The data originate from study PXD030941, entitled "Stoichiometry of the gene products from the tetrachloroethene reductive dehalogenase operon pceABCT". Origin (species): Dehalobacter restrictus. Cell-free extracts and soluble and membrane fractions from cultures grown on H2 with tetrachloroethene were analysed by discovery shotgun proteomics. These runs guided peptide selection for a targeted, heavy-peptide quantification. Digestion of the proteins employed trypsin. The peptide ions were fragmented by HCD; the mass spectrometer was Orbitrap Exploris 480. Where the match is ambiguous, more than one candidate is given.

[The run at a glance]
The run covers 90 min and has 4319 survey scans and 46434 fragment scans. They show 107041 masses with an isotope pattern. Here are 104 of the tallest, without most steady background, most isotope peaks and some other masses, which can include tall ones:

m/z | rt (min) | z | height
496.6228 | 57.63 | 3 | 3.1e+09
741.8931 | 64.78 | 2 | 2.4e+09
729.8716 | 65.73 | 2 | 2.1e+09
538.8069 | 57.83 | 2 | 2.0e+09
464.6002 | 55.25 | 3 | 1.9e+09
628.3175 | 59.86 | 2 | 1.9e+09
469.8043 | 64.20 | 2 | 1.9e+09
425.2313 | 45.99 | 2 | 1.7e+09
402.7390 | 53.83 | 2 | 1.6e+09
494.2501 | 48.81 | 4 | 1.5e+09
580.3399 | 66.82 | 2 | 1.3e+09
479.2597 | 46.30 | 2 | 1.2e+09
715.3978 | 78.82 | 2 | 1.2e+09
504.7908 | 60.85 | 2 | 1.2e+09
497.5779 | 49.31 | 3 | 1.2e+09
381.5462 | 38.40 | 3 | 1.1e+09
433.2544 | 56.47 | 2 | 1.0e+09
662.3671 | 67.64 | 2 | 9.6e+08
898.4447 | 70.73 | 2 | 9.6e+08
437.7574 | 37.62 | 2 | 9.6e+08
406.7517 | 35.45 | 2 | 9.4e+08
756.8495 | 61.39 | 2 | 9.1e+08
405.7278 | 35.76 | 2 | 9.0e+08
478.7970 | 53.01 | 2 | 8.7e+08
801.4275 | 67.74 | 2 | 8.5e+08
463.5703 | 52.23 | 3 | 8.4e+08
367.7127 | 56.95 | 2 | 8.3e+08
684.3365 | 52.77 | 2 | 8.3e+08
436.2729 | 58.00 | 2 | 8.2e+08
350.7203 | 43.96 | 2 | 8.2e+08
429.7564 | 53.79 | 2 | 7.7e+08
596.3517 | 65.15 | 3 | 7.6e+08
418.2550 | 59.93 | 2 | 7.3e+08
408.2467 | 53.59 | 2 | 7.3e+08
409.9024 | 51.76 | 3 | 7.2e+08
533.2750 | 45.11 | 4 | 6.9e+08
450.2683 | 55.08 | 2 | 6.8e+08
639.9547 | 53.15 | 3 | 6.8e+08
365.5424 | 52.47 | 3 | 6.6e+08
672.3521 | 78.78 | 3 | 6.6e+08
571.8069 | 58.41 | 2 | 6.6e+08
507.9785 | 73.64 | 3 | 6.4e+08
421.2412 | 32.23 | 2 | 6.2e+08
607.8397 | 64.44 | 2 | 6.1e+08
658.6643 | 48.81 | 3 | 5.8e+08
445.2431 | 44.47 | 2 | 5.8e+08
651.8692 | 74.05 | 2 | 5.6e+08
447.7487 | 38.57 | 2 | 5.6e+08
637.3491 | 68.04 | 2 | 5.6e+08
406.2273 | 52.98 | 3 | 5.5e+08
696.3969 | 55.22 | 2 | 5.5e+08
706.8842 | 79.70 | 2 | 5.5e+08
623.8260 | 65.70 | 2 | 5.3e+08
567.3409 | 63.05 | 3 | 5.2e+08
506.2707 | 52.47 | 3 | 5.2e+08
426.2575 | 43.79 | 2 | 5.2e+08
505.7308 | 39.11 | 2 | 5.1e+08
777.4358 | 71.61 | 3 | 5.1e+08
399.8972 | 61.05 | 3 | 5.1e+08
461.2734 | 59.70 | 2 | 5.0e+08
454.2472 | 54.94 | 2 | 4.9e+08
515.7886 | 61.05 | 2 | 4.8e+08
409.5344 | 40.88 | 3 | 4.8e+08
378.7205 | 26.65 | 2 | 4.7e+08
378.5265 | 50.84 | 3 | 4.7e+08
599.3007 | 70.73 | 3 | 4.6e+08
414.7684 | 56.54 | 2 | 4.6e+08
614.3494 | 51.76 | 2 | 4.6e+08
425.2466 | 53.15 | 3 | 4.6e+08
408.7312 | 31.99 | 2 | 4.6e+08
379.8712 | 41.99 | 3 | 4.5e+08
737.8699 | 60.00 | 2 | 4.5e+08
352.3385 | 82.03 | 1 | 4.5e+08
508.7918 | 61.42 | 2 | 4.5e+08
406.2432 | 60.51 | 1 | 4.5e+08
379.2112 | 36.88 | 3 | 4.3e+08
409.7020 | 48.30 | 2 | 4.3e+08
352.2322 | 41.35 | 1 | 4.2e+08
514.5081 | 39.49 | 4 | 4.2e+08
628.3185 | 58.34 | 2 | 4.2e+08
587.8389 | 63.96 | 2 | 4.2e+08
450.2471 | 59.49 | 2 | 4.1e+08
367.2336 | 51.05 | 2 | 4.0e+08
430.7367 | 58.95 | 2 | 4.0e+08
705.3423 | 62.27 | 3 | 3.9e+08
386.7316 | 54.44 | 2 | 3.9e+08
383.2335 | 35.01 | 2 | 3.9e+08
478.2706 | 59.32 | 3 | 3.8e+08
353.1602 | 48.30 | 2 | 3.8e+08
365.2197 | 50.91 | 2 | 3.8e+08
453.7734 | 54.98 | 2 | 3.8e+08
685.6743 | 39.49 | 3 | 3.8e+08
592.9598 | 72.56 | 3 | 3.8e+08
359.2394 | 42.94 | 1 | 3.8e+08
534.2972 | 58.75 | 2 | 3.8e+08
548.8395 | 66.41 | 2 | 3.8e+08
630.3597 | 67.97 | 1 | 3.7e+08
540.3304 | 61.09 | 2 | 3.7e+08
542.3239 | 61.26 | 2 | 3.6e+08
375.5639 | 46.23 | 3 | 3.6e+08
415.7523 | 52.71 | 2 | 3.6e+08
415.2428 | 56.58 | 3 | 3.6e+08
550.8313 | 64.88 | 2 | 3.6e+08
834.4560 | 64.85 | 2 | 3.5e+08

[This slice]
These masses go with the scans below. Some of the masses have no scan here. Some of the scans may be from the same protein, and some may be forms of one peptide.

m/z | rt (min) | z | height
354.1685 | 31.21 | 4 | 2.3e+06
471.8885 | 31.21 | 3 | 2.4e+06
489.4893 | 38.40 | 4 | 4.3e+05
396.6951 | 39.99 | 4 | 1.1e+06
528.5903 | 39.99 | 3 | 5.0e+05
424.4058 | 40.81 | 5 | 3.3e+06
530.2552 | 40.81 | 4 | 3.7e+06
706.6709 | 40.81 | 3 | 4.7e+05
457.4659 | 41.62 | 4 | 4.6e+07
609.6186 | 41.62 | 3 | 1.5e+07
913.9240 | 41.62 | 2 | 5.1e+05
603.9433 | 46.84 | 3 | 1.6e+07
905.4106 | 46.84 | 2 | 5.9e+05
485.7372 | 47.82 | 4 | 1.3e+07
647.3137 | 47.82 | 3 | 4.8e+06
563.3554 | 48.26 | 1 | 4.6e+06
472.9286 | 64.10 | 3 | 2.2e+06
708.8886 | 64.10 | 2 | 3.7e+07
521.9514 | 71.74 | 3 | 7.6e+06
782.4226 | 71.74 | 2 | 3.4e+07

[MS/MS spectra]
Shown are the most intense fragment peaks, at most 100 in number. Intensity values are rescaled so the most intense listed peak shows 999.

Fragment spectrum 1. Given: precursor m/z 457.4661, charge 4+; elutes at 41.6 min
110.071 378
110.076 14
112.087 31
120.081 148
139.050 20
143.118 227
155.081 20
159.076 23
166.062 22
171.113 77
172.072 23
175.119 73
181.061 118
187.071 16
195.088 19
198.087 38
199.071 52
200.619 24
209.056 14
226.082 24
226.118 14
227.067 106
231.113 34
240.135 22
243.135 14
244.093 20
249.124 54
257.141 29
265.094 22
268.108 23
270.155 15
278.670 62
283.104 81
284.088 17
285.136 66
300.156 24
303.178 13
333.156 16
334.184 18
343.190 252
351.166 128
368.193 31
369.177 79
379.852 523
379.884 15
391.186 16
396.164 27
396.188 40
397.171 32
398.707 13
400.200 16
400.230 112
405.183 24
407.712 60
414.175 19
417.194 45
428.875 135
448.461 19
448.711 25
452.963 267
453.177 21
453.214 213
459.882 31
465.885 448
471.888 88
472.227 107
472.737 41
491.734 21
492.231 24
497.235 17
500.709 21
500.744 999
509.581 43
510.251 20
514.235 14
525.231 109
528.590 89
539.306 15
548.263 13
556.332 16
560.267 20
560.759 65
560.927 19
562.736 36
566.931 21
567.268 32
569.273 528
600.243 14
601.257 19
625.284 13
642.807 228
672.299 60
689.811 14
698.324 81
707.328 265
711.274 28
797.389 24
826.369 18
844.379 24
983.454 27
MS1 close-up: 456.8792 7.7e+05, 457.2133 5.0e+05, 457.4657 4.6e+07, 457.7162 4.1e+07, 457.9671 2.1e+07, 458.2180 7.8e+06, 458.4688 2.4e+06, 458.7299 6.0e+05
Hits:
1. QDGIEFHGEEERPQR (confidence 0.99)
Protein: AsnC family transcriptional regulator (GQ588_09330, A0A857DJD6)
Peak annotations: 110.071 -> imm H | 112.087 -> imm R-NH3 | 120.081 -> imm F | 143.118 -> internal-GI-CO | 159.076 -> internal-GE-CO | 171.113 -> internal-GI | 175.119 -> y1 | 187.071 -> internal-GE | 195.088 -> internal-HG | 200.619 -> y3++ | 226.082 -> b2-H2O | 226.118 -> internal-PQ | 227.067 -> b2-NH3 | 243.135 -> internal-IE | 244.093 -> b2 | 257.141 -> internal-FH-CO | 270.155 -> y4-NH3++ | 278.670 -> y4++ | 283.104 -> b3-H2O | 284.088 -> b3-NH3 | 285.136 -> internal-FH | 300.156 -> internal-GIE | 303.178 -> y2 | 334.184 -> y5-H2O++ | 343.190 -> y5++ | 379.852 -> y9+++ | 396.164 -> internal-EFH-H2O | 396.188 -> b4-H2O | 397.171 -> b4-NH3 | 398.707 -> y6-H2O++ | 400.230 -> y3 | 405.183 -> b7-H2O++ | 407.712 -> y6++ | 414.175 -> internal-EFH | 428.875 -> y10+++ | 452.963 -> p-H2O++++ | 453.214 -> p-NH3++++ | 471.888 -> y11+++ | 472.227 -> y11+++ isotope | 491.734 -> y8-H2O++ | 492.231 -> y8-NH3++ | 500.744 -> y8++ | 509.581 -> y12+++ | 525.231 -> b5-H2O | 528.590 -> y13+++ | 539.306 -> y4-NH3 | 556.332 -> y4 | 560.267 -> y9-H2O++ | 560.759 -> y9-NH3++ | 562.736 -> b10-H2O++ | 566.931 -> y14+++ | 567.268 -> y14+++ isotope | 569.273 -> y9++ | 642.807 -> y10++ | 672.299 -> b6-H2O | 698.324 -> y11-H2O++ | 707.328 -> y11++ | 797.389 -> y6-NH3 | 983.454 -> y8-NH3

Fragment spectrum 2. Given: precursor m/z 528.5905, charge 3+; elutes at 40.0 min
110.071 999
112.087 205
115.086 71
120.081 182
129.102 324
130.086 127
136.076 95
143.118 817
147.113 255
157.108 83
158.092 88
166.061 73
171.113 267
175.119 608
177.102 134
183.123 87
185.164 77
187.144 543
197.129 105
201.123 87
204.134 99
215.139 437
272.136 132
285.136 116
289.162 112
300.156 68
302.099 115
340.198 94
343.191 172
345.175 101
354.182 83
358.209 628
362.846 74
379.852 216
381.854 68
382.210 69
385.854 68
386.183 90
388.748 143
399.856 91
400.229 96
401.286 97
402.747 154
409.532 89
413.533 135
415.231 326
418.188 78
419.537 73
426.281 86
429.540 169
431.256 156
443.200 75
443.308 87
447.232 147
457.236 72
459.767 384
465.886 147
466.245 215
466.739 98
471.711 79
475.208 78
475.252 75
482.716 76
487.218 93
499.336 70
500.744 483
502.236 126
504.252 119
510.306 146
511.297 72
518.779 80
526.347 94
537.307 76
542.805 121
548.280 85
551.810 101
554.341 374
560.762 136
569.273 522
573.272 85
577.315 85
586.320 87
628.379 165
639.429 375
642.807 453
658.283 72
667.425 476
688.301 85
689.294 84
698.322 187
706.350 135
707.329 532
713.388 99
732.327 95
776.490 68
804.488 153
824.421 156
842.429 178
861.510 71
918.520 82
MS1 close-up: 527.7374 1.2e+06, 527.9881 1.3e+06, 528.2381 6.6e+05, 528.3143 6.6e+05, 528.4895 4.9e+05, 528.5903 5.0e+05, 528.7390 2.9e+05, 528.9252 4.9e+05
Compared with scan 1, this peptide measures about 243.09 Da lighter. Recurring here: scan 1's y1, y3, y5++, y8++, y9++, y10++ and y11++.
Hits:
1. GIEFHGEEERPQR (confidence 0.99)
Protein: AsnC family transcriptional regulator (GQ588_09330, A0A857DJD6)
Peak annotations: 110.071 -> imm H | 112.087 -> imm R-NH3 | 120.081 -> imm F | 143.118 -> a2 | 157.108 -> y1-H2O | 158.092 -> y1-NH3 | 171.113 -> b2 | 175.119 -> y1 | 300.156 -> b3 | 343.191 -> y5++ | 400.229 -> y3 | 500.744 -> y8++ | 560.762 -> y9-NH3++ | 569.273 -> y9++ | 642.807 -> y10++ | 698.322 -> y11-H2O++ | 707.329 -> y11++

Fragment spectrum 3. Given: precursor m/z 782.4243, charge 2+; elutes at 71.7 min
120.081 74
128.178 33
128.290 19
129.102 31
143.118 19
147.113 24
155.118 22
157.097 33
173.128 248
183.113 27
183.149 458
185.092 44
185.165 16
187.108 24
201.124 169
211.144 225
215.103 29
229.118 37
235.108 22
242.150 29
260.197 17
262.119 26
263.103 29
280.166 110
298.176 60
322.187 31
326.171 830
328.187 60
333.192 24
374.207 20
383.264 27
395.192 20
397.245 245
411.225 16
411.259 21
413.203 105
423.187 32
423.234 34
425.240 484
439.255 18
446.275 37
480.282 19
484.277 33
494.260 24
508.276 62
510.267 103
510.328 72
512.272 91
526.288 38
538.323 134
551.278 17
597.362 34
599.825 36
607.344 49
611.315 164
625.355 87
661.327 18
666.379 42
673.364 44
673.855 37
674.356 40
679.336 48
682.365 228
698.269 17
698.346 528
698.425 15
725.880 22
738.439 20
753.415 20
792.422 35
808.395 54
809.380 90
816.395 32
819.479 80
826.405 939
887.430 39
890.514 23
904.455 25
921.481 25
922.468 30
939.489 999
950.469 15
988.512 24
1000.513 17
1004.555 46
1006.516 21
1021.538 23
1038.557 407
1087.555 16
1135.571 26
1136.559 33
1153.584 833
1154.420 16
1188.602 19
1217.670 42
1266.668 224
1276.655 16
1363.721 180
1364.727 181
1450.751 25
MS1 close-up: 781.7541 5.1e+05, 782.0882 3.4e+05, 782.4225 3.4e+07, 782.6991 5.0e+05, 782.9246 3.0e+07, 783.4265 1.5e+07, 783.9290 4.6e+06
Hits:
1. LSPLDVIQSTSTRF (confidence 0.99)
Protein: AsnC family transcriptional regulator (GQ588_09330, A0A857DJD6)
Peak annotations: 120.081 -> imm F | 157.097 -> internal-SP-CO | 173.128 -> a2 | 183.113 -> b2-H2O | 183.149 -> internal-PL-CO | 185.092 -> internal-SP | 187.108 -> internal-DV-CO | 201.124 -> b2 | 211.144 -> internal-PL | 215.103 -> internal-DV | 229.118 -> internal-LD | 242.150 -> internal-IQ | 280.166 -> b3-H2O | 298.176 -> b3 | 322.187 -> y2 | 326.171 -> internal-PLD | 328.187 -> internal-LDV | 383.264 -> a4 | 411.259 -> b4 | 413.203 -> internal-SPLD | 423.234 -> y3 | 425.240 -> internal-PLDV | 508.276 -> b5-H2O | 510.267 -> y4 | 526.288 -> b5 | 538.323 -> internal-PLDVI | 597.362 -> a6 | 607.344 -> b6-H2O | 611.315 -> y5 | 625.355 -> b6 | 666.379 -> internal-PLDVIQ | 673.364 -> y12-H2O++ | 673.855 -> y12-NH3++ | 674.356 -> y12-NH3++ isotope | 682.365 -> y12++ | 698.346 -> y6 | 725.880 -> y13++ | 738.439 -> b7 | 808.395 -> y7-H2O | 809.380 -> y7-NH3 | 826.405 -> y7 | 921.481 -> y8-H2O | 922.468 -> y8-NH3 | 939.489 -> y8 | 1021.538 -> y9-NH3 | 1038.557 -> y9 | 1135.571 -> y10-H2O | 1136.559 -> y10-NH3 | 1153.584 -> y10 | 1266.668 -> y11 | 1363.721 -> y12 | 1364.727 -> y12 isotope | 1450.751 -> y13

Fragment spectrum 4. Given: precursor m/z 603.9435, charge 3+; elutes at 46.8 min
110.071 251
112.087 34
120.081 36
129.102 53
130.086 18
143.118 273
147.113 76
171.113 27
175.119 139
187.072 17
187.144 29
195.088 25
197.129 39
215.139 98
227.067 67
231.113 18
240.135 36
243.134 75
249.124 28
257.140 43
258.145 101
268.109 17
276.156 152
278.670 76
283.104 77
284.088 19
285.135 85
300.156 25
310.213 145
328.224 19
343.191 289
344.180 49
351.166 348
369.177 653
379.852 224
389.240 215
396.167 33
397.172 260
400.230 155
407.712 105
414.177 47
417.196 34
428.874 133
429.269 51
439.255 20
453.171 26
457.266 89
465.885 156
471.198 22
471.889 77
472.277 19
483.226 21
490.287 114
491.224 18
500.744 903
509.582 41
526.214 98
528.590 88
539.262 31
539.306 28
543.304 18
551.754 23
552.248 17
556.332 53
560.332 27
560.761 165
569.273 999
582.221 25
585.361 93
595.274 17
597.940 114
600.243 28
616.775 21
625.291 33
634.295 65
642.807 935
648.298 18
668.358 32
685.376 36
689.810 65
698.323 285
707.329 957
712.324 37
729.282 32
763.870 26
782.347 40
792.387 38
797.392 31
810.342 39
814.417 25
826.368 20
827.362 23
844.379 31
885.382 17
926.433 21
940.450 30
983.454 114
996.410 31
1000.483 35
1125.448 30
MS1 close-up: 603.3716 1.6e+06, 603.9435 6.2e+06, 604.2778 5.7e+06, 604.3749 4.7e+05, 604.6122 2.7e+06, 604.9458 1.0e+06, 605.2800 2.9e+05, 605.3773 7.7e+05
Against scan 1, this peptide measures about 17.03 Da lighter. Recurring here: that scan's y5++, y6++, y8++, y9++, y10++, y11++, y12+++ and y13+++. Shifted by that mass: that scan's b2 to 227.067.
Hits:
1. [Gln->pyro-Glu]-QDGIEFHGEEERPQR (confidence 0.99)
Protein: AsnC family transcriptional regulator (GQ588_09330, A0A857DJD6)
Peak annotations: 110.071 -> imm H | 112.087 -> imm R-NH3 | 120.081 -> imm F | 143.118 -> internal-GI-CO | 171.113 -> internal-GI | 175.119 -> y1 | 187.072 -> internal-GE | 195.088 -> internal-HG | 215.139 -> internal-IE-CO | 227.067 -> b2 | 243.134 -> internal-IE | 257.140 -> internal-FH-CO | 278.670 -> y4++ | 284.088 -> b3 | 285.135 -> internal-FH | 300.156 -> internal-GIE | 343.191 -> y5++ | 369.177 -> a4 | 396.167 -> internal-EFH-H2O | 397.172 -> b4 | 400.230 -> y3 | 407.712 -> y6++ | 414.177 -> internal-EFH | 453.171 -> internal-HGEE | 471.198 -> internal-EFHG | 500.744 -> y8++ | 509.582 -> y12+++ | 526.214 -> b5 | 528.590 -> y13+++ | 539.306 -> y4-NH3 | 556.332 -> y4 | 560.761 -> y9-NH3++ | 569.273 -> y9++ | 597.940 -> p-H2O+++ | 634.295 -> y10-NH3++ | 642.807 -> y10++ | 685.376 -> y5 | 698.323 -> y11-H2O++ | 707.329 -> y11++ | 763.870 -> y12++ | 782.347 -> a7 | 792.387 -> y13++ | 797.392 -> y6-NH3 | 810.342 -> b7 | 814.417 -> y6 | 926.433 -> y7-NH3 | 983.454 -> y8-NH3 | 996.410 -> b9 | 1000.483 -> y8 | 1125.448 -> b10

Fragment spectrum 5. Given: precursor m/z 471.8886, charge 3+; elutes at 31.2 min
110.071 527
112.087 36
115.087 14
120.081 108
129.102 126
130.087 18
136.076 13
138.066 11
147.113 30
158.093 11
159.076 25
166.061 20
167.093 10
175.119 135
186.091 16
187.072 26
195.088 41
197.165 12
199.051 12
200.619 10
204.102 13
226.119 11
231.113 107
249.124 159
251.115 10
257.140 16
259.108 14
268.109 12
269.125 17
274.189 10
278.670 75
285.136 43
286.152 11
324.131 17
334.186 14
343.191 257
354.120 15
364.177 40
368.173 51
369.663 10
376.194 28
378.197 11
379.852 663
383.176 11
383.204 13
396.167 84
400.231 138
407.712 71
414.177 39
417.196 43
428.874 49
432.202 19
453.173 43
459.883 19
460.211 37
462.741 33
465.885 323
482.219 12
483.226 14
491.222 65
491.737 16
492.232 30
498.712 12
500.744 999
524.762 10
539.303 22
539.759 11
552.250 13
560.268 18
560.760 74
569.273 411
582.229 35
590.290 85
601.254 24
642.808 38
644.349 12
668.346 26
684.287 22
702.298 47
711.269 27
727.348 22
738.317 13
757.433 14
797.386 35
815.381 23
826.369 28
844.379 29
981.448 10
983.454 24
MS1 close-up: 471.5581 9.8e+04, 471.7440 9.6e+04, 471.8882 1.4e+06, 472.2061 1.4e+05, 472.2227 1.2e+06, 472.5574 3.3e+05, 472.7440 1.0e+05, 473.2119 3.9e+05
Against scan 2, this peptide measures about 170.11 Da lighter. Recurring here: that scan's y1, y3, y5++, y8++, y9++ and y10++.
Hits:
1. EFHGEEERPQR (confidence 0.99)
Protein: AsnC family transcriptional regulator (GQ588_09330, A0A857DJD6)
Peak annotations: 110.071 -> imm H | 112.087 -> imm R-NH3 | 120.081 -> imm F | 158.093 -> y1-NH3 | 159.076 -> internal-GE-CO | 167.093 -> internal-HG-CO | 175.119 -> y1 | 187.072 -> internal-GE | 195.088 -> internal-HG | 200.619 -> y3++ | 226.119 -> internal-PQ | 249.124 -> a2 | 257.140 -> internal-FH-CO | 259.108 -> b2-H2O | 278.670 -> y4++ | 285.136 -> internal-FH | 286.152 -> y2-NH3 | 324.131 -> internal-HGE | 334.186 -> y5-H2O++ | 343.191 -> y5++ | 379.852 -> y9+++ | 383.204 -> y3-NH3 | 396.167 -> b3-H2O | 400.231 -> y3 | 407.712 -> y6++ | 414.177 -> b3 | 428.874 -> y10+++ | 453.173 -> internal-HGEE | 465.885 -> p-H2O+++ | 491.737 -> y8-H2O++ | 492.232 -> y8-NH3++ | 498.712 -> b8-H2O++ | 500.744 -> y8++ | 539.303 -> y4-NH3 | 560.268 -> y9-H2O++ | 560.760 -> y9-NH3++ | 569.273 -> y9++ | 582.229 -> b5-H2O | 642.808 -> y10++ | 668.346 -> y5-NH3 | 711.269 -> b6-H2O | 797.386 -> y6-NH3 | 983.454 -> y8-NH3

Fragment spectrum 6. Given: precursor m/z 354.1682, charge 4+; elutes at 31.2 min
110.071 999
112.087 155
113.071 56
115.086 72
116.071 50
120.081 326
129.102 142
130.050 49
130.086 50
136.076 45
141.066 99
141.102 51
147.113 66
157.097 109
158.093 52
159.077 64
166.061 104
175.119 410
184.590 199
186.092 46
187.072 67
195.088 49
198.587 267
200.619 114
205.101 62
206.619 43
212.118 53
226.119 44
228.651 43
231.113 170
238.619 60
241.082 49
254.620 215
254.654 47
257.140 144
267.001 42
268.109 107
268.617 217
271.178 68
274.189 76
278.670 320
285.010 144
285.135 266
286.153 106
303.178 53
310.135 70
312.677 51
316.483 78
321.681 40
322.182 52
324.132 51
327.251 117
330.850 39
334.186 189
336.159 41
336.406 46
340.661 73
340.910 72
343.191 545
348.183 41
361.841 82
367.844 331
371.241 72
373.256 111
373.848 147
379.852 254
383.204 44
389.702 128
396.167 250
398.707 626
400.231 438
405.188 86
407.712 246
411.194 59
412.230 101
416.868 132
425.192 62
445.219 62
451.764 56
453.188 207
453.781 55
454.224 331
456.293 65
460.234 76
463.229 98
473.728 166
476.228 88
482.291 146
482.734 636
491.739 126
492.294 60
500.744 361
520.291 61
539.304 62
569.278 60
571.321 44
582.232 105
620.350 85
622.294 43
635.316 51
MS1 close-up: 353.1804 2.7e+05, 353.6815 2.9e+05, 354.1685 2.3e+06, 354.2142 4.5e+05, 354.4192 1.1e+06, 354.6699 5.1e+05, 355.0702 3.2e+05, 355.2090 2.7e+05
Same neutral mass as scan 5, at another charge and at about the same time. The peaks in common include scan 5's y3, y3++, y4++, y5++, y6++, y8++, y9++ and y9+++.
Hits:
1. EFHGEEERPQR (confidence 0.99)
Protein: AsnC family transcriptional regulator (GQ588_09330, A0A857DJD6)
Peak annotations: 110.071 -> imm H | 112.087 -> imm R-NH3 | 120.081 -> imm F | 158.093 -> y1-NH3 | 159.077 -> internal-GE-CO | 175.119 -> y1 | 187.072 -> internal-GE | 195.088 -> internal-HG | 198.587 -> b3-H2O++ | 200.619 -> y3++ | 226.119 -> internal-PQ | 257.140 -> internal-FH-CO | 278.670 -> y4++ | 285.135 -> internal-FH | 286.153 -> y2-NH3 | 303.178 -> y2 | 324.132 -> internal-HGE | 334.186 -> y5-H2O++ | 343.191 -> y5++ | 379.852 -> y9+++ | 383.204 -> y3-NH3 | 396.167 -> b3-H2O | 398.707 -> y6-H2O++ | 400.231 -> y3 | 407.712 -> y6++ | 453.188 -> b4-H2O | 463.229 -> y7-H2O++ | 491.739 -> y8-H2O++ | 500.744 -> y8++ | 539.304 -> y4-NH3 | 569.278 -> y9++ | 582.232 -> b5-H2O

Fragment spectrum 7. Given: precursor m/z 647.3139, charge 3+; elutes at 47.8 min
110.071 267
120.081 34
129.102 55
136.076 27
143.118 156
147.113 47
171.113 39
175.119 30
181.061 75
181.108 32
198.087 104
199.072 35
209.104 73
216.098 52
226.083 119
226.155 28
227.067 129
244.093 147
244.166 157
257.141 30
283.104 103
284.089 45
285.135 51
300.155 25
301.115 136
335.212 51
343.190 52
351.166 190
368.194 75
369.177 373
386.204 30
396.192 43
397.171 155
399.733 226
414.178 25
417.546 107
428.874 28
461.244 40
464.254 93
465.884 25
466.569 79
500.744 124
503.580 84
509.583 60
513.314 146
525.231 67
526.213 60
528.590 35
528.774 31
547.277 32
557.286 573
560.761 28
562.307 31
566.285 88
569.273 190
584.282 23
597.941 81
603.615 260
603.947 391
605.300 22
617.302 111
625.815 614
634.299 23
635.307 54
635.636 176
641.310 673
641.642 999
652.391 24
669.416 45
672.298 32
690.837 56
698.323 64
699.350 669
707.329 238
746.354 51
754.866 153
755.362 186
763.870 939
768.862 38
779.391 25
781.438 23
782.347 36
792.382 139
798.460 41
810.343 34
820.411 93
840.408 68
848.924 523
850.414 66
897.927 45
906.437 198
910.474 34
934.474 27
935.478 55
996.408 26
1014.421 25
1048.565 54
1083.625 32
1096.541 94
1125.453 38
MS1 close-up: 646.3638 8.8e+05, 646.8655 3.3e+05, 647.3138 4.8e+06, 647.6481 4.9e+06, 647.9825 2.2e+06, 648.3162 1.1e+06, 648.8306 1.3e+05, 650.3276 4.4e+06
Relative to scan 1, this peptide measures about 113.08 Da heavier. The peaks in common include scan 1's b2. Shifted by that mass, divided by the ion's charge: scan 1's y3 to 513.314 (y4 here), y4 to 669.416 (y5 here), y4++ to 335.212 (y5++ here), y5++ to 399.733 (y6++ here), y6++ to 464.254 (y7++ here).
Hits:
1. QDGIEFHGEEERPQRL (confidence 0.99)
Protein: AsnC family transcriptional regulator (GQ588_09330, A0A857DJD6)
Peak annotations: 110.071 -> imm H | 120.081 -> imm F | 143.118 -> internal-GI-CO | 171.113 -> internal-GI | 216.098 -> a2 | 226.083 -> b2-H2O | 227.067 -> b2-NH3 | 244.093 -> b2 | 257.141 -> internal-FH-CO | 283.104 -> b3-H2O | 284.089 -> b3-NH3 | 285.135 -> internal-FH | 300.155 -> internal-GIE | 301.115 -> b3 | 335.212 -> y5++ | 396.192 -> b4-H2O | 397.171 -> b4-NH3 | 399.733 -> y6++ | 414.178 -> internal-EFH | 464.254 -> y7++ | 513.314 -> y4 | 525.231 -> b5-H2O | 526.213 -> b5-NH3 | 528.774 -> y8++ | 547.277 -> y13+++ | 557.286 -> y9++ | 566.285 -> y14+++ | 617.302 -> y10-NH3++ | 625.815 -> y10++ | 641.310 -> p-H2O+++ | 641.642 -> p-NH3+++ | 652.391 -> y5-NH3 | 669.416 -> y5 | 672.298 -> b6-H2O | 690.837 -> y11-NH3++ | 699.350 -> y11++ | 754.866 -> y12-H2O++ | 755.362 -> y12-NH3++ | 763.870 -> y12++ | 781.438 -> y6-NH3 | 798.460 -> y6 | 810.343 -> b7-NH3 | 820.411 -> y13++ | 840.408 -> y14-NH3++ | 848.924 -> y14++ | 897.927 -> y15-NH3++ | 906.437 -> y15++ | 910.474 -> y7-NH3 | 996.408 -> b9-NH3 | 1096.541 -> y9-NH3 | 1125.453 -> b10-NH3

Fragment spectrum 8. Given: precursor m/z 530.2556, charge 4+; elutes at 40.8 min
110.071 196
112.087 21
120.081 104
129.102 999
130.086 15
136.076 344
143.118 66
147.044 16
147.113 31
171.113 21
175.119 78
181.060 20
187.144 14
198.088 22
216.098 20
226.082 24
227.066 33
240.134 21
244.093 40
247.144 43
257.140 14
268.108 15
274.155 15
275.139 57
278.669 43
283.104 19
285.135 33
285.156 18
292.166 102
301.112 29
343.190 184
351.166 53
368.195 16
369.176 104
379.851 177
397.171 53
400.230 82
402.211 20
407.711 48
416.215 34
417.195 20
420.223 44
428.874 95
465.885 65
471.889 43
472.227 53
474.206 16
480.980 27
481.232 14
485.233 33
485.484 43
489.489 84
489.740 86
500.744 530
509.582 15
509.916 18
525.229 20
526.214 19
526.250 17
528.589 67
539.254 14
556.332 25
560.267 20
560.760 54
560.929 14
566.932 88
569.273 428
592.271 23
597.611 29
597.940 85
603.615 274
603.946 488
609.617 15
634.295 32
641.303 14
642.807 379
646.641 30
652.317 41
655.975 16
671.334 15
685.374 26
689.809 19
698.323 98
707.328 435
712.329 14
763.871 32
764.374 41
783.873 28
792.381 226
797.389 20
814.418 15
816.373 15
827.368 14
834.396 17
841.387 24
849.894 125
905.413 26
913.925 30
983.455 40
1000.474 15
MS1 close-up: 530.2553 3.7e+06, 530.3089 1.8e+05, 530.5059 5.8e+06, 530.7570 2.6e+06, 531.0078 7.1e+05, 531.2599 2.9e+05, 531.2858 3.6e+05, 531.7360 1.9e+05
Relative to scan 1, this peptide measures about 291.16 Da heavier. The peaks in common include scan 1's y9+++, y10++, y10+++, y11++, y11+++, y12+++, y13+++ and y14+++.
Hits:
1. YKQDGIEFHGEEERPQR (confidence 0.99)
Protein: AsnC family transcriptional regulator (GQ588_09330, A0A857DJD6)
Peak annotations: 110.071 -> imm H | 112.087 -> imm R-NH3 | 120.081 -> imm F | 136.076 -> imm Y | 143.118 -> internal-GI-CO | 171.113 -> internal-GI | 175.119 -> y1 | 216.098 -> internal-QD-CO | 244.093 -> internal-QD | 257.140 -> internal-FH-CO | 274.155 -> b2-H2O | 275.139 -> b2-NH3 | 278.669 -> y4++ | 285.135 -> internal-FH | 292.166 -> b2 | 301.112 -> internal-QDG | 343.190 -> y5++ | 379.851 -> y9+++ | 400.230 -> y3 | 402.211 -> b3-H2O | 407.711 -> y6++ | 420.223 -> b3 | 428.874 -> y10+++ | 471.889 -> y11+++ | 472.227 -> y11+++ isotope | 489.489 -> y16++++ | 489.740 -> y16++++ isotope | 500.744 -> y8++ | 509.582 -> y12+++ | 509.916 -> y12+++ isotope | 528.589 -> y13+++ | 556.332 -> y4 | 560.267 -> y9-H2O++ | 560.760 -> y9-NH3++ | 566.932 -> y14+++ | 569.273 -> y9++ | 592.271 -> b5 | 609.617 -> y15+++ | 634.295 -> y10-NH3++ | 642.807 -> y10++ | 652.317 -> y16+++ | 685.374 -> y5 | 698.323 -> y11-H2O++ | 707.328 -> y11++ | 763.871 -> y12++ | 764.374 -> y12++ isotope | 783.873 -> y13-NH3++ | 792.381 -> y13++ | 797.389 -> y6-NH3 | 814.418 -> y6 | 834.396 -> b7 | 841.387 -> y14-NH3++ | 849.894 -> y14++ | 905.413 -> y15-NH3++ | 913.925 -> y15++ | 983.455 -> y8-NH3 | 1000.474 -> y8

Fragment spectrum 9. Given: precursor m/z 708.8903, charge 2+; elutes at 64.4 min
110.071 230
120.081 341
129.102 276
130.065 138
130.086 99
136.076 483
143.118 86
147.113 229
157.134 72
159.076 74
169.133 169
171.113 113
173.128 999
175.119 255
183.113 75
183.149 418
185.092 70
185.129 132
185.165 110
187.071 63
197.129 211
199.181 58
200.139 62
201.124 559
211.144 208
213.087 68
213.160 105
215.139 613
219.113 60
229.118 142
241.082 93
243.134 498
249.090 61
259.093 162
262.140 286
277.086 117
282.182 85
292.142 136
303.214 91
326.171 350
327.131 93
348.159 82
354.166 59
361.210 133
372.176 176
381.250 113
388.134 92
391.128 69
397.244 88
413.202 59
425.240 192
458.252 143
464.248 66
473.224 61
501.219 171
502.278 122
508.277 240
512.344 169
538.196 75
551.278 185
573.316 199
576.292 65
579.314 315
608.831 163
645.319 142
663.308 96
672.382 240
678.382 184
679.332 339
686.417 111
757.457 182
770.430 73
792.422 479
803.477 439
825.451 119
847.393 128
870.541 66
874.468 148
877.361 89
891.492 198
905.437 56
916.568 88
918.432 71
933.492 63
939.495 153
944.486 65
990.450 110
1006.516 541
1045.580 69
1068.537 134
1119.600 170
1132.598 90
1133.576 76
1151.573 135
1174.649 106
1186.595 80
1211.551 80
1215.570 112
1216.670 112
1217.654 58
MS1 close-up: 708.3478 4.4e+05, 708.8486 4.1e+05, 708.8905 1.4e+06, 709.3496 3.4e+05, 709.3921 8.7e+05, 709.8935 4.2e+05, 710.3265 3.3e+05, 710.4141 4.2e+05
Compared with scan 3, the neutral mass is about 147.07 Da lighter. The peaks in common include scan 3's b2. Moved by the same mass: that scan's y2 to 175.119 (y1 here), y5 to 464.248 (y4 here), y6 to 551.278 (y5 here), y7 to 679.332 (y6 here), y8 to 792.422 (y7 here).
Hits:
1. LSPLDVIQSTSTR (confidence 0.99)
Protein: AsnC family transcriptional regulator (GQ588_09330, A0A857DJD6)
Peak annotations: 173.128 -> a2 | 175.119 -> y1 | 183.113 -> b2-H2O | 201.124 -> b2 | 326.171 -> internal-PLD | 413.202 -> internal-SPLD | 425.240 -> internal-PLDV | 464.248 -> y4 | 508.277 -> b5-H2O | 551.278 -> y5 | 608.831 -> y11++ | 679.332 -> y6 | 792.422 -> y7 | 874.468 -> y8-NH3 | 891.492 -> y8 | 1006.516 -> y9 | 1119.600 -> y10

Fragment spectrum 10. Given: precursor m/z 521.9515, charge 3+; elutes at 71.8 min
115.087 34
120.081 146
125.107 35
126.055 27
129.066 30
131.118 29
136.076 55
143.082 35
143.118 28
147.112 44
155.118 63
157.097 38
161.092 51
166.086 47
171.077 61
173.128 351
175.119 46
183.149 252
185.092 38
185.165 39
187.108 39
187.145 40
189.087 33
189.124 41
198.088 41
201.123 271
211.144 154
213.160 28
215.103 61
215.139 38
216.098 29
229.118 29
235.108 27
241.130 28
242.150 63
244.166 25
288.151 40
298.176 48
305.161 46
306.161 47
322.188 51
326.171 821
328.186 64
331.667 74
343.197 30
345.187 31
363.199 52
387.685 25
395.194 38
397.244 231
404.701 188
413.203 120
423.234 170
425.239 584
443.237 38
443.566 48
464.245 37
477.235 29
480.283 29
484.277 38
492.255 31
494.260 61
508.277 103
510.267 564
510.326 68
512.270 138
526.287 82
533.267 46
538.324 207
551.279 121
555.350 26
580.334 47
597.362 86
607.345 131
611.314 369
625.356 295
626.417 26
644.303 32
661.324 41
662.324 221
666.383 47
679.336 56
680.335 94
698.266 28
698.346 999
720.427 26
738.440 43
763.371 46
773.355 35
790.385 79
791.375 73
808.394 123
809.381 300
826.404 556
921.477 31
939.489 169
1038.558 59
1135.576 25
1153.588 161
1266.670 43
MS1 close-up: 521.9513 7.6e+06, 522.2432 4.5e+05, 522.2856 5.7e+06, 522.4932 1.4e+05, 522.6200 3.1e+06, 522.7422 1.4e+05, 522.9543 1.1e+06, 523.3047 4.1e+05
The same neutral mass as scan 3, in a different charge state and at about the same time. Recurring here: scan 3's y4, y5, y6, y7, y8, y9, y10 and y11.
Hits:
1. LSPLDVIQSTSTRF (confidence 0.99)
Protein: AsnC family transcriptional regulator (GQ588_09330, A0A857DJD6)
Peak annotations: 120.081 -> imm F | 157.097 -> internal-SP-CO | 161.092 -> internal-ST-CO | 166.086 -> y1 | 171.077 -> internal-ST-H2O | 173.128 -> a2 | 183.149 -> internal-PL-CO | 185.092 -> internal-SP | 185.165 -> internal-VI-CO | 187.108 -> internal-DV-CO | 189.087 -> internal-ST | 198.088 -> internal-QS-H2O | 201.123 -> b2 | 211.144 -> internal-PL | 213.160 -> internal-VI | 215.103 -> internal-DV | 216.098 -> internal-QS | 229.118 -> internal-LD | 242.150 -> internal-IQ | 298.176 -> b3 | 305.161 -> y2-NH3 | 306.161 -> y5++ | 322.188 -> y2 | 326.171 -> internal-PLD | 328.186 -> internal-LDV | 345.187 -> internal-STR | 404.701 -> y7-H2O++ | 413.203 -> internal-SPLD | 423.234 -> y3 | 425.239 -> internal-PLDV | 492.255 -> y4-H2O | 508.277 -> b5-H2O | 510.267 -> y4 | 526.287 -> b5 | 538.324 -> internal-PLDVI | 597.362 -> a6 | 607.345 -> b6-H2O | 611.314 -> y5 | 625.356 -> b6 | 666.383 -> internal-PLDVIQ | 680.335 -> y6-H2O | 698.346 -> y6 | 720.427 -> b7-H2O | 738.440 -> b7 | 808.394 -> y7-H2O | 809.381 -> y7-NH3 | 826.404 -> y7 | 921.477 -> y8-H2O | 939.489 -> y8 | 1038.558 -> y9 | 1135.576 -> y10-H2O | 1153.588 -> y10 | 1266.670 -> y11

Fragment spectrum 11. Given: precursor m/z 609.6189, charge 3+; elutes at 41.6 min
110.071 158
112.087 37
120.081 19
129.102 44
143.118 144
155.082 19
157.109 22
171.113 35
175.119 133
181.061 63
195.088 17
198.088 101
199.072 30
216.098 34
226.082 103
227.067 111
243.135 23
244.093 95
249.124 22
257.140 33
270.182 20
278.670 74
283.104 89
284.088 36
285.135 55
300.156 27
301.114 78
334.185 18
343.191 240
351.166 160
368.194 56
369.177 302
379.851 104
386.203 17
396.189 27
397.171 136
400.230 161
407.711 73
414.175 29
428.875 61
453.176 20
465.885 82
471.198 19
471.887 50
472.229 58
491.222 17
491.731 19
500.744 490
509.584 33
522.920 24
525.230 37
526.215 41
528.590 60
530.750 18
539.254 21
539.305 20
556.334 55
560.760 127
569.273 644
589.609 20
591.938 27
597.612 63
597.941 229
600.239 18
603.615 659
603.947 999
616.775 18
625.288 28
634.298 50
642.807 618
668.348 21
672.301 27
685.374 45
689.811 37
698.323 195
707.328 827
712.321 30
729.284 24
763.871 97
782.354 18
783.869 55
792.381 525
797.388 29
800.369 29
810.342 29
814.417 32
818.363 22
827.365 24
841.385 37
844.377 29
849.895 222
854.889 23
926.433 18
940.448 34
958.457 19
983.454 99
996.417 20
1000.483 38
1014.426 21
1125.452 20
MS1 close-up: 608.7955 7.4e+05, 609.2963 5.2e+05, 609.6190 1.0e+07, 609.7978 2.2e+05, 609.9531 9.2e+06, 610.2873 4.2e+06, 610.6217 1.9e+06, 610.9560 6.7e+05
Same neutral mass as scan 1, at another charge and at about the same time. Shared peaks include scan 1's y5++, y6++, y8++, y9++, y10++, y11++, y12+++ and y13+++.
Hits:
1. QDGIEFHGEEERPQR (confidence 0.99)
Protein: AsnC family transcriptional regulator (GQ588_09330, A0A857DJD6)
Peak annotations: 110.071 -> imm H | 112.087 -> imm R-NH3 | 120.081 -> imm F | 143.118 -> internal-GI-CO | 157.109 -> y1-H2O | 171.113 -> internal-GI | 175.119 -> y1 | 195.088 -> internal-HG | 216.098 -> a2 | 226.082 -> b2-H2O | 227.067 -> b2-NH3 | 243.135 -> internal-IE | 244.093 -> b2 | 257.140 -> internal-FH-CO | 278.670 -> y4++ | 283.104 -> b3-H2O | 284.088 -> b3-NH3 | 285.135 -> internal-FH | 300.156 -> internal-GIE | 301.114 -> b3 | 334.185 -> y5-H2O++ | 343.191 -> y5++ | 396.189 -> b4-H2O | 397.171 -> b4-NH3 | 400.230 -> y3 | 407.711 -> y6++ | 414.175 -> internal-EFH | 453.176 -> internal-HGEE | 471.198 -> internal-EFHG | 472.229 -> y7++ | 500.744 -> y8++ | 509.584 -> y12+++ | 525.230 -> b5-H2O | 526.215 -> b5-NH3 | 528.590 -> y13+++ | 539.305 -> y4-NH3 | 556.334 -> y4 | 560.760 -> y9-NH3++ | 569.273 -> y9++ | 603.615 -> p-H2O+++ | 603.947 -> p-NH3+++ | 634.298 -> y10-NH3++ | 642.807 -> y10++ | 668.348 -> y5-NH3 | 672.301 -> b6-H2O | 685.374 -> y5 | 698.323 -> y11-H2O++ | 707.328 -> y11++ | 763.871 -> y12++ | 783.869 -> y13-NH3++ | 792.381 -> y13++ | 797.388 -> y6-NH3 | 810.342 -> b7-NH3 | 814.417 -> y6 | 827.365 -> b7 | 841.385 -> y14-NH3++ | 849.895 -> y14++ | 926.433 -> y7-NH3 | 983.454 -> y8-NH3 | 1000.483 -> y8 | 1125.452 -> b10-NH3

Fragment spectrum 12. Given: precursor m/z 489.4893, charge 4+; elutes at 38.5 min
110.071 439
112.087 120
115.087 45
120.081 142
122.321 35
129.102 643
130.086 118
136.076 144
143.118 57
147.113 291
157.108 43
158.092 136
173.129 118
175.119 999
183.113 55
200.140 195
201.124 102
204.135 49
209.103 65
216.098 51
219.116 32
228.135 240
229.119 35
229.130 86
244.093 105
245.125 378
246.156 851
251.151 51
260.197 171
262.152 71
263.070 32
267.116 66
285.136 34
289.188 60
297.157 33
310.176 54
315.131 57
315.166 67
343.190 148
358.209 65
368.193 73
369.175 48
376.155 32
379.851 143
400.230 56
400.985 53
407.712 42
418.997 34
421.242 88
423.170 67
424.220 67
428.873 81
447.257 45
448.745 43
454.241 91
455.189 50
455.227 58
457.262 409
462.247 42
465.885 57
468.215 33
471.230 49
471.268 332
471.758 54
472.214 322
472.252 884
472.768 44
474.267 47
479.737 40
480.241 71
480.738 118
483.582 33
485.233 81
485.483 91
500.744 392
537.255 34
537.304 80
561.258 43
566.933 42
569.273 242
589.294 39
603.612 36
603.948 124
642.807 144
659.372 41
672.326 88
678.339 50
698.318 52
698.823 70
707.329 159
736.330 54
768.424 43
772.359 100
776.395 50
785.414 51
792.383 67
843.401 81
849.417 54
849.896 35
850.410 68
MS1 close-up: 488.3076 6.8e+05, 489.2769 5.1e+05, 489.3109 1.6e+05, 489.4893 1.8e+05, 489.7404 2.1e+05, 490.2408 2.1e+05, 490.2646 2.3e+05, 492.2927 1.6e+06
Relative to scan 1, this peptide measures about 128.09 Da heavier. Shared peaks include scan 1's y6++, y8++, y9++, y9+++, y10++, y10+++, y11++ and y14+++.
Hits:
1. KQDGIEFHGEEERPQR (confidence 0.99)
Protein: AsnC family transcriptional regulator (GQ588_09330, A0A857DJD6)
Peak annotations: 110.071 -> imm H | 112.087 -> imm R-NH3 | 120.081 -> b2-H2O++ | 157.108 -> y1-H2O | 158.092 -> y1-NH3 | 175.119 -> y1 | 229.130 -> y5+++ | 343.190 -> y5++ | 379.851 -> y9+++ | 400.230 -> y3 | 407.712 -> y6++ | 428.873 -> y10+++ | 485.233 -> p-NH3++++ | 485.483 -> p-NH3++++ isotope | 500.744 -> y8++ | 566.933 -> y14+++ | 569.273 -> y9++ | 642.807 -> y10++ | 698.318 -> y11-H2O++ | 698.823 -> y11-H2O++ isotope | 707.329 -> y11++ | 792.383 -> y13++ | 849.896 -> y14++

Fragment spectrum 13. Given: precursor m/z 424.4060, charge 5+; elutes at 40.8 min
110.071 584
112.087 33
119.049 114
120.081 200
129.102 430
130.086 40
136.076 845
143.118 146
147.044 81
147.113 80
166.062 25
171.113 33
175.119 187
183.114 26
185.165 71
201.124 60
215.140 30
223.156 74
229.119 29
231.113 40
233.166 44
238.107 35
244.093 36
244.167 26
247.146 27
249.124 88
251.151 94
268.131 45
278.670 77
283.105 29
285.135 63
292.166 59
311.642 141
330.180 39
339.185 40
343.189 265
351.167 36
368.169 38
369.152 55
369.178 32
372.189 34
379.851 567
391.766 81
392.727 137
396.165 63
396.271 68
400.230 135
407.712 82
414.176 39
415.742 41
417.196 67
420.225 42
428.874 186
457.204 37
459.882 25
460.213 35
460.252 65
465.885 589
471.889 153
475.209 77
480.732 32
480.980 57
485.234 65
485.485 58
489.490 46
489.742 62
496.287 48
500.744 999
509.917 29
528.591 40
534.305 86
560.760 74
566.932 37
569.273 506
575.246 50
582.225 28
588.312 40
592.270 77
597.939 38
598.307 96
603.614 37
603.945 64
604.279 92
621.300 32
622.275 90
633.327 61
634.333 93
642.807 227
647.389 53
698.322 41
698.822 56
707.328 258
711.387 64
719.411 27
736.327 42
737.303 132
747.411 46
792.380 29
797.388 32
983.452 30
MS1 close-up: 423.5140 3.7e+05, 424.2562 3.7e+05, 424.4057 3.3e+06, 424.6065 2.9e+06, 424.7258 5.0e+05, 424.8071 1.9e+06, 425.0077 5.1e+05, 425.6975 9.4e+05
The same neutral mass as scan 8, in a different charge state and at about the same time. Shared peaks include that scan's y9+++, y10++, y10+++, y11++, y11+++, y13++, y13+++ and y14+++.
Hits:
1. YKQDGIEFHGEEERPQR (confidence 0.99)
Protein: AsnC family transcriptional regulator (GQ588_09330, A0A857DJD6)
Peak annotations: 110.071 -> imm H | 112.087 -> imm R-NH3 | 120.081 -> imm F | 136.076 -> imm Y | 143.118 -> internal-GI-CO | 171.113 -> internal-GI | 175.119 -> y1 | 244.093 -> internal-QD | 268.131 -> b4++ | 278.670 -> y4++ | 285.135 -> internal-FH | 292.166 -> b2 | 343.189 -> y5++ | 372.189 -> internal-KQD | 379.851 -> y9+++ | 396.165 -> internal-EFH-H2O | 400.230 -> y3 | 407.712 -> y6++ | 414.176 -> internal-EFH | 420.225 -> b3 | 428.874 -> y10+++ | 471.889 -> y11+++ | 500.744 -> y8++ | 528.591 -> y13+++ | 560.760 -> y9-NH3++ | 566.932 -> y14+++ | 569.273 -> y9++ | 575.246 -> b5-NH3 | 592.270 -> b5 | 642.807 -> y10++ | 698.322 -> y11-H2O++ | 698.822 -> y11-NH3++ | 707.328 -> y11++ | 792.380 -> y13++ | 797.388 -> y6-NH3 | 983.452 -> y8-NH3

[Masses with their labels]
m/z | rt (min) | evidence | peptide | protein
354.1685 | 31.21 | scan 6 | EFHGEEERPQR | AsnC family transcriptional regulator (A0A857DJD6)
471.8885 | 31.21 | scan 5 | EFHGEEERPQR | AsnC family transcriptional regulator (A0A857DJD6)
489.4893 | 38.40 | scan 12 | KQDGIEFHGEEERPQR | AsnC family transcriptional regulator (A0A857DJD6)
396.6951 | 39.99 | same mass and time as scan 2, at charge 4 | GIEFHGEEERPQR | AsnC family transcriptional regulator (A0A857DJD6)
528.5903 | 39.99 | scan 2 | GIEFHGEEERPQR | AsnC family transcriptional regulator (A0A857DJD6)
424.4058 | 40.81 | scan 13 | YKQDGIEFHGEEERPQR | AsnC family transcriptional regulator (A0A857DJD6)
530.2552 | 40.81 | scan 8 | YKQDGIEFHGEEERPQR | AsnC family transcriptional regulator (A0A857DJD6)
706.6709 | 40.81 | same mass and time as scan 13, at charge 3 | YKQDGIEFHGEEERPQR | AsnC family transcriptional regulator (A0A857DJD6)
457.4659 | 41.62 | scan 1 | QDGIEFHGEEERPQR | AsnC family transcriptional regulator (A0A857DJD6)
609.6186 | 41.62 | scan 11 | QDGIEFHGEEERPQR | AsnC family transcriptional regulator (A0A857DJD6)
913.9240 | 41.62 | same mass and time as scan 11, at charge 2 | QDGIEFHGEEERPQR | AsnC family transcriptional regulator (A0A857DJD6)
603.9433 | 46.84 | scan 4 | [Gln->pyro-Glu]-QDGIEFHGEEERPQR | AsnC family transcriptional regulator (A0A857DJD6)
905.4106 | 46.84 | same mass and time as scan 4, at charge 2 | [Gln->pyro-Glu]-QDGIEFHGEEERPQR | AsnC family transcriptional regulator (A0A857DJD6)
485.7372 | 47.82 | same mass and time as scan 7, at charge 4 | QDGIEFHGEEERPQRL | AsnC family transcriptional regulator (A0A857DJD6)
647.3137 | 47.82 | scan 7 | QDGIEFHGEEERPQRL | AsnC family transcriptional regulator (A0A857DJD6)
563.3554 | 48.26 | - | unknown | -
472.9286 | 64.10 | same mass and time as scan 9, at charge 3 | LSPLDVIQSTSTR | AsnC family transcriptional regulator (A0A857DJD6)
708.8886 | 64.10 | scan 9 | LSPLDVIQSTSTR | AsnC family transcriptional regulator (A0A857DJD6)
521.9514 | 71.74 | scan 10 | LSPLDVIQSTSTRF | AsnC family transcriptional regulator (A0A857DJD6)
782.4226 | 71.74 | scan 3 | LSPLDVIQSTSTRF | AsnC family transcriptional regulator (A0A857DJD6)

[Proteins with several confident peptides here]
- Scans 1, 2, 3, 4, 5, 6, 7, 8, 9, 10, 11, 12 and 13: 8 peptides of AsnC family transcriptional regulator (GQ588_09330, A0A857DJD6). These scans cover residues 126-139 and 144-161 of its 165 residues.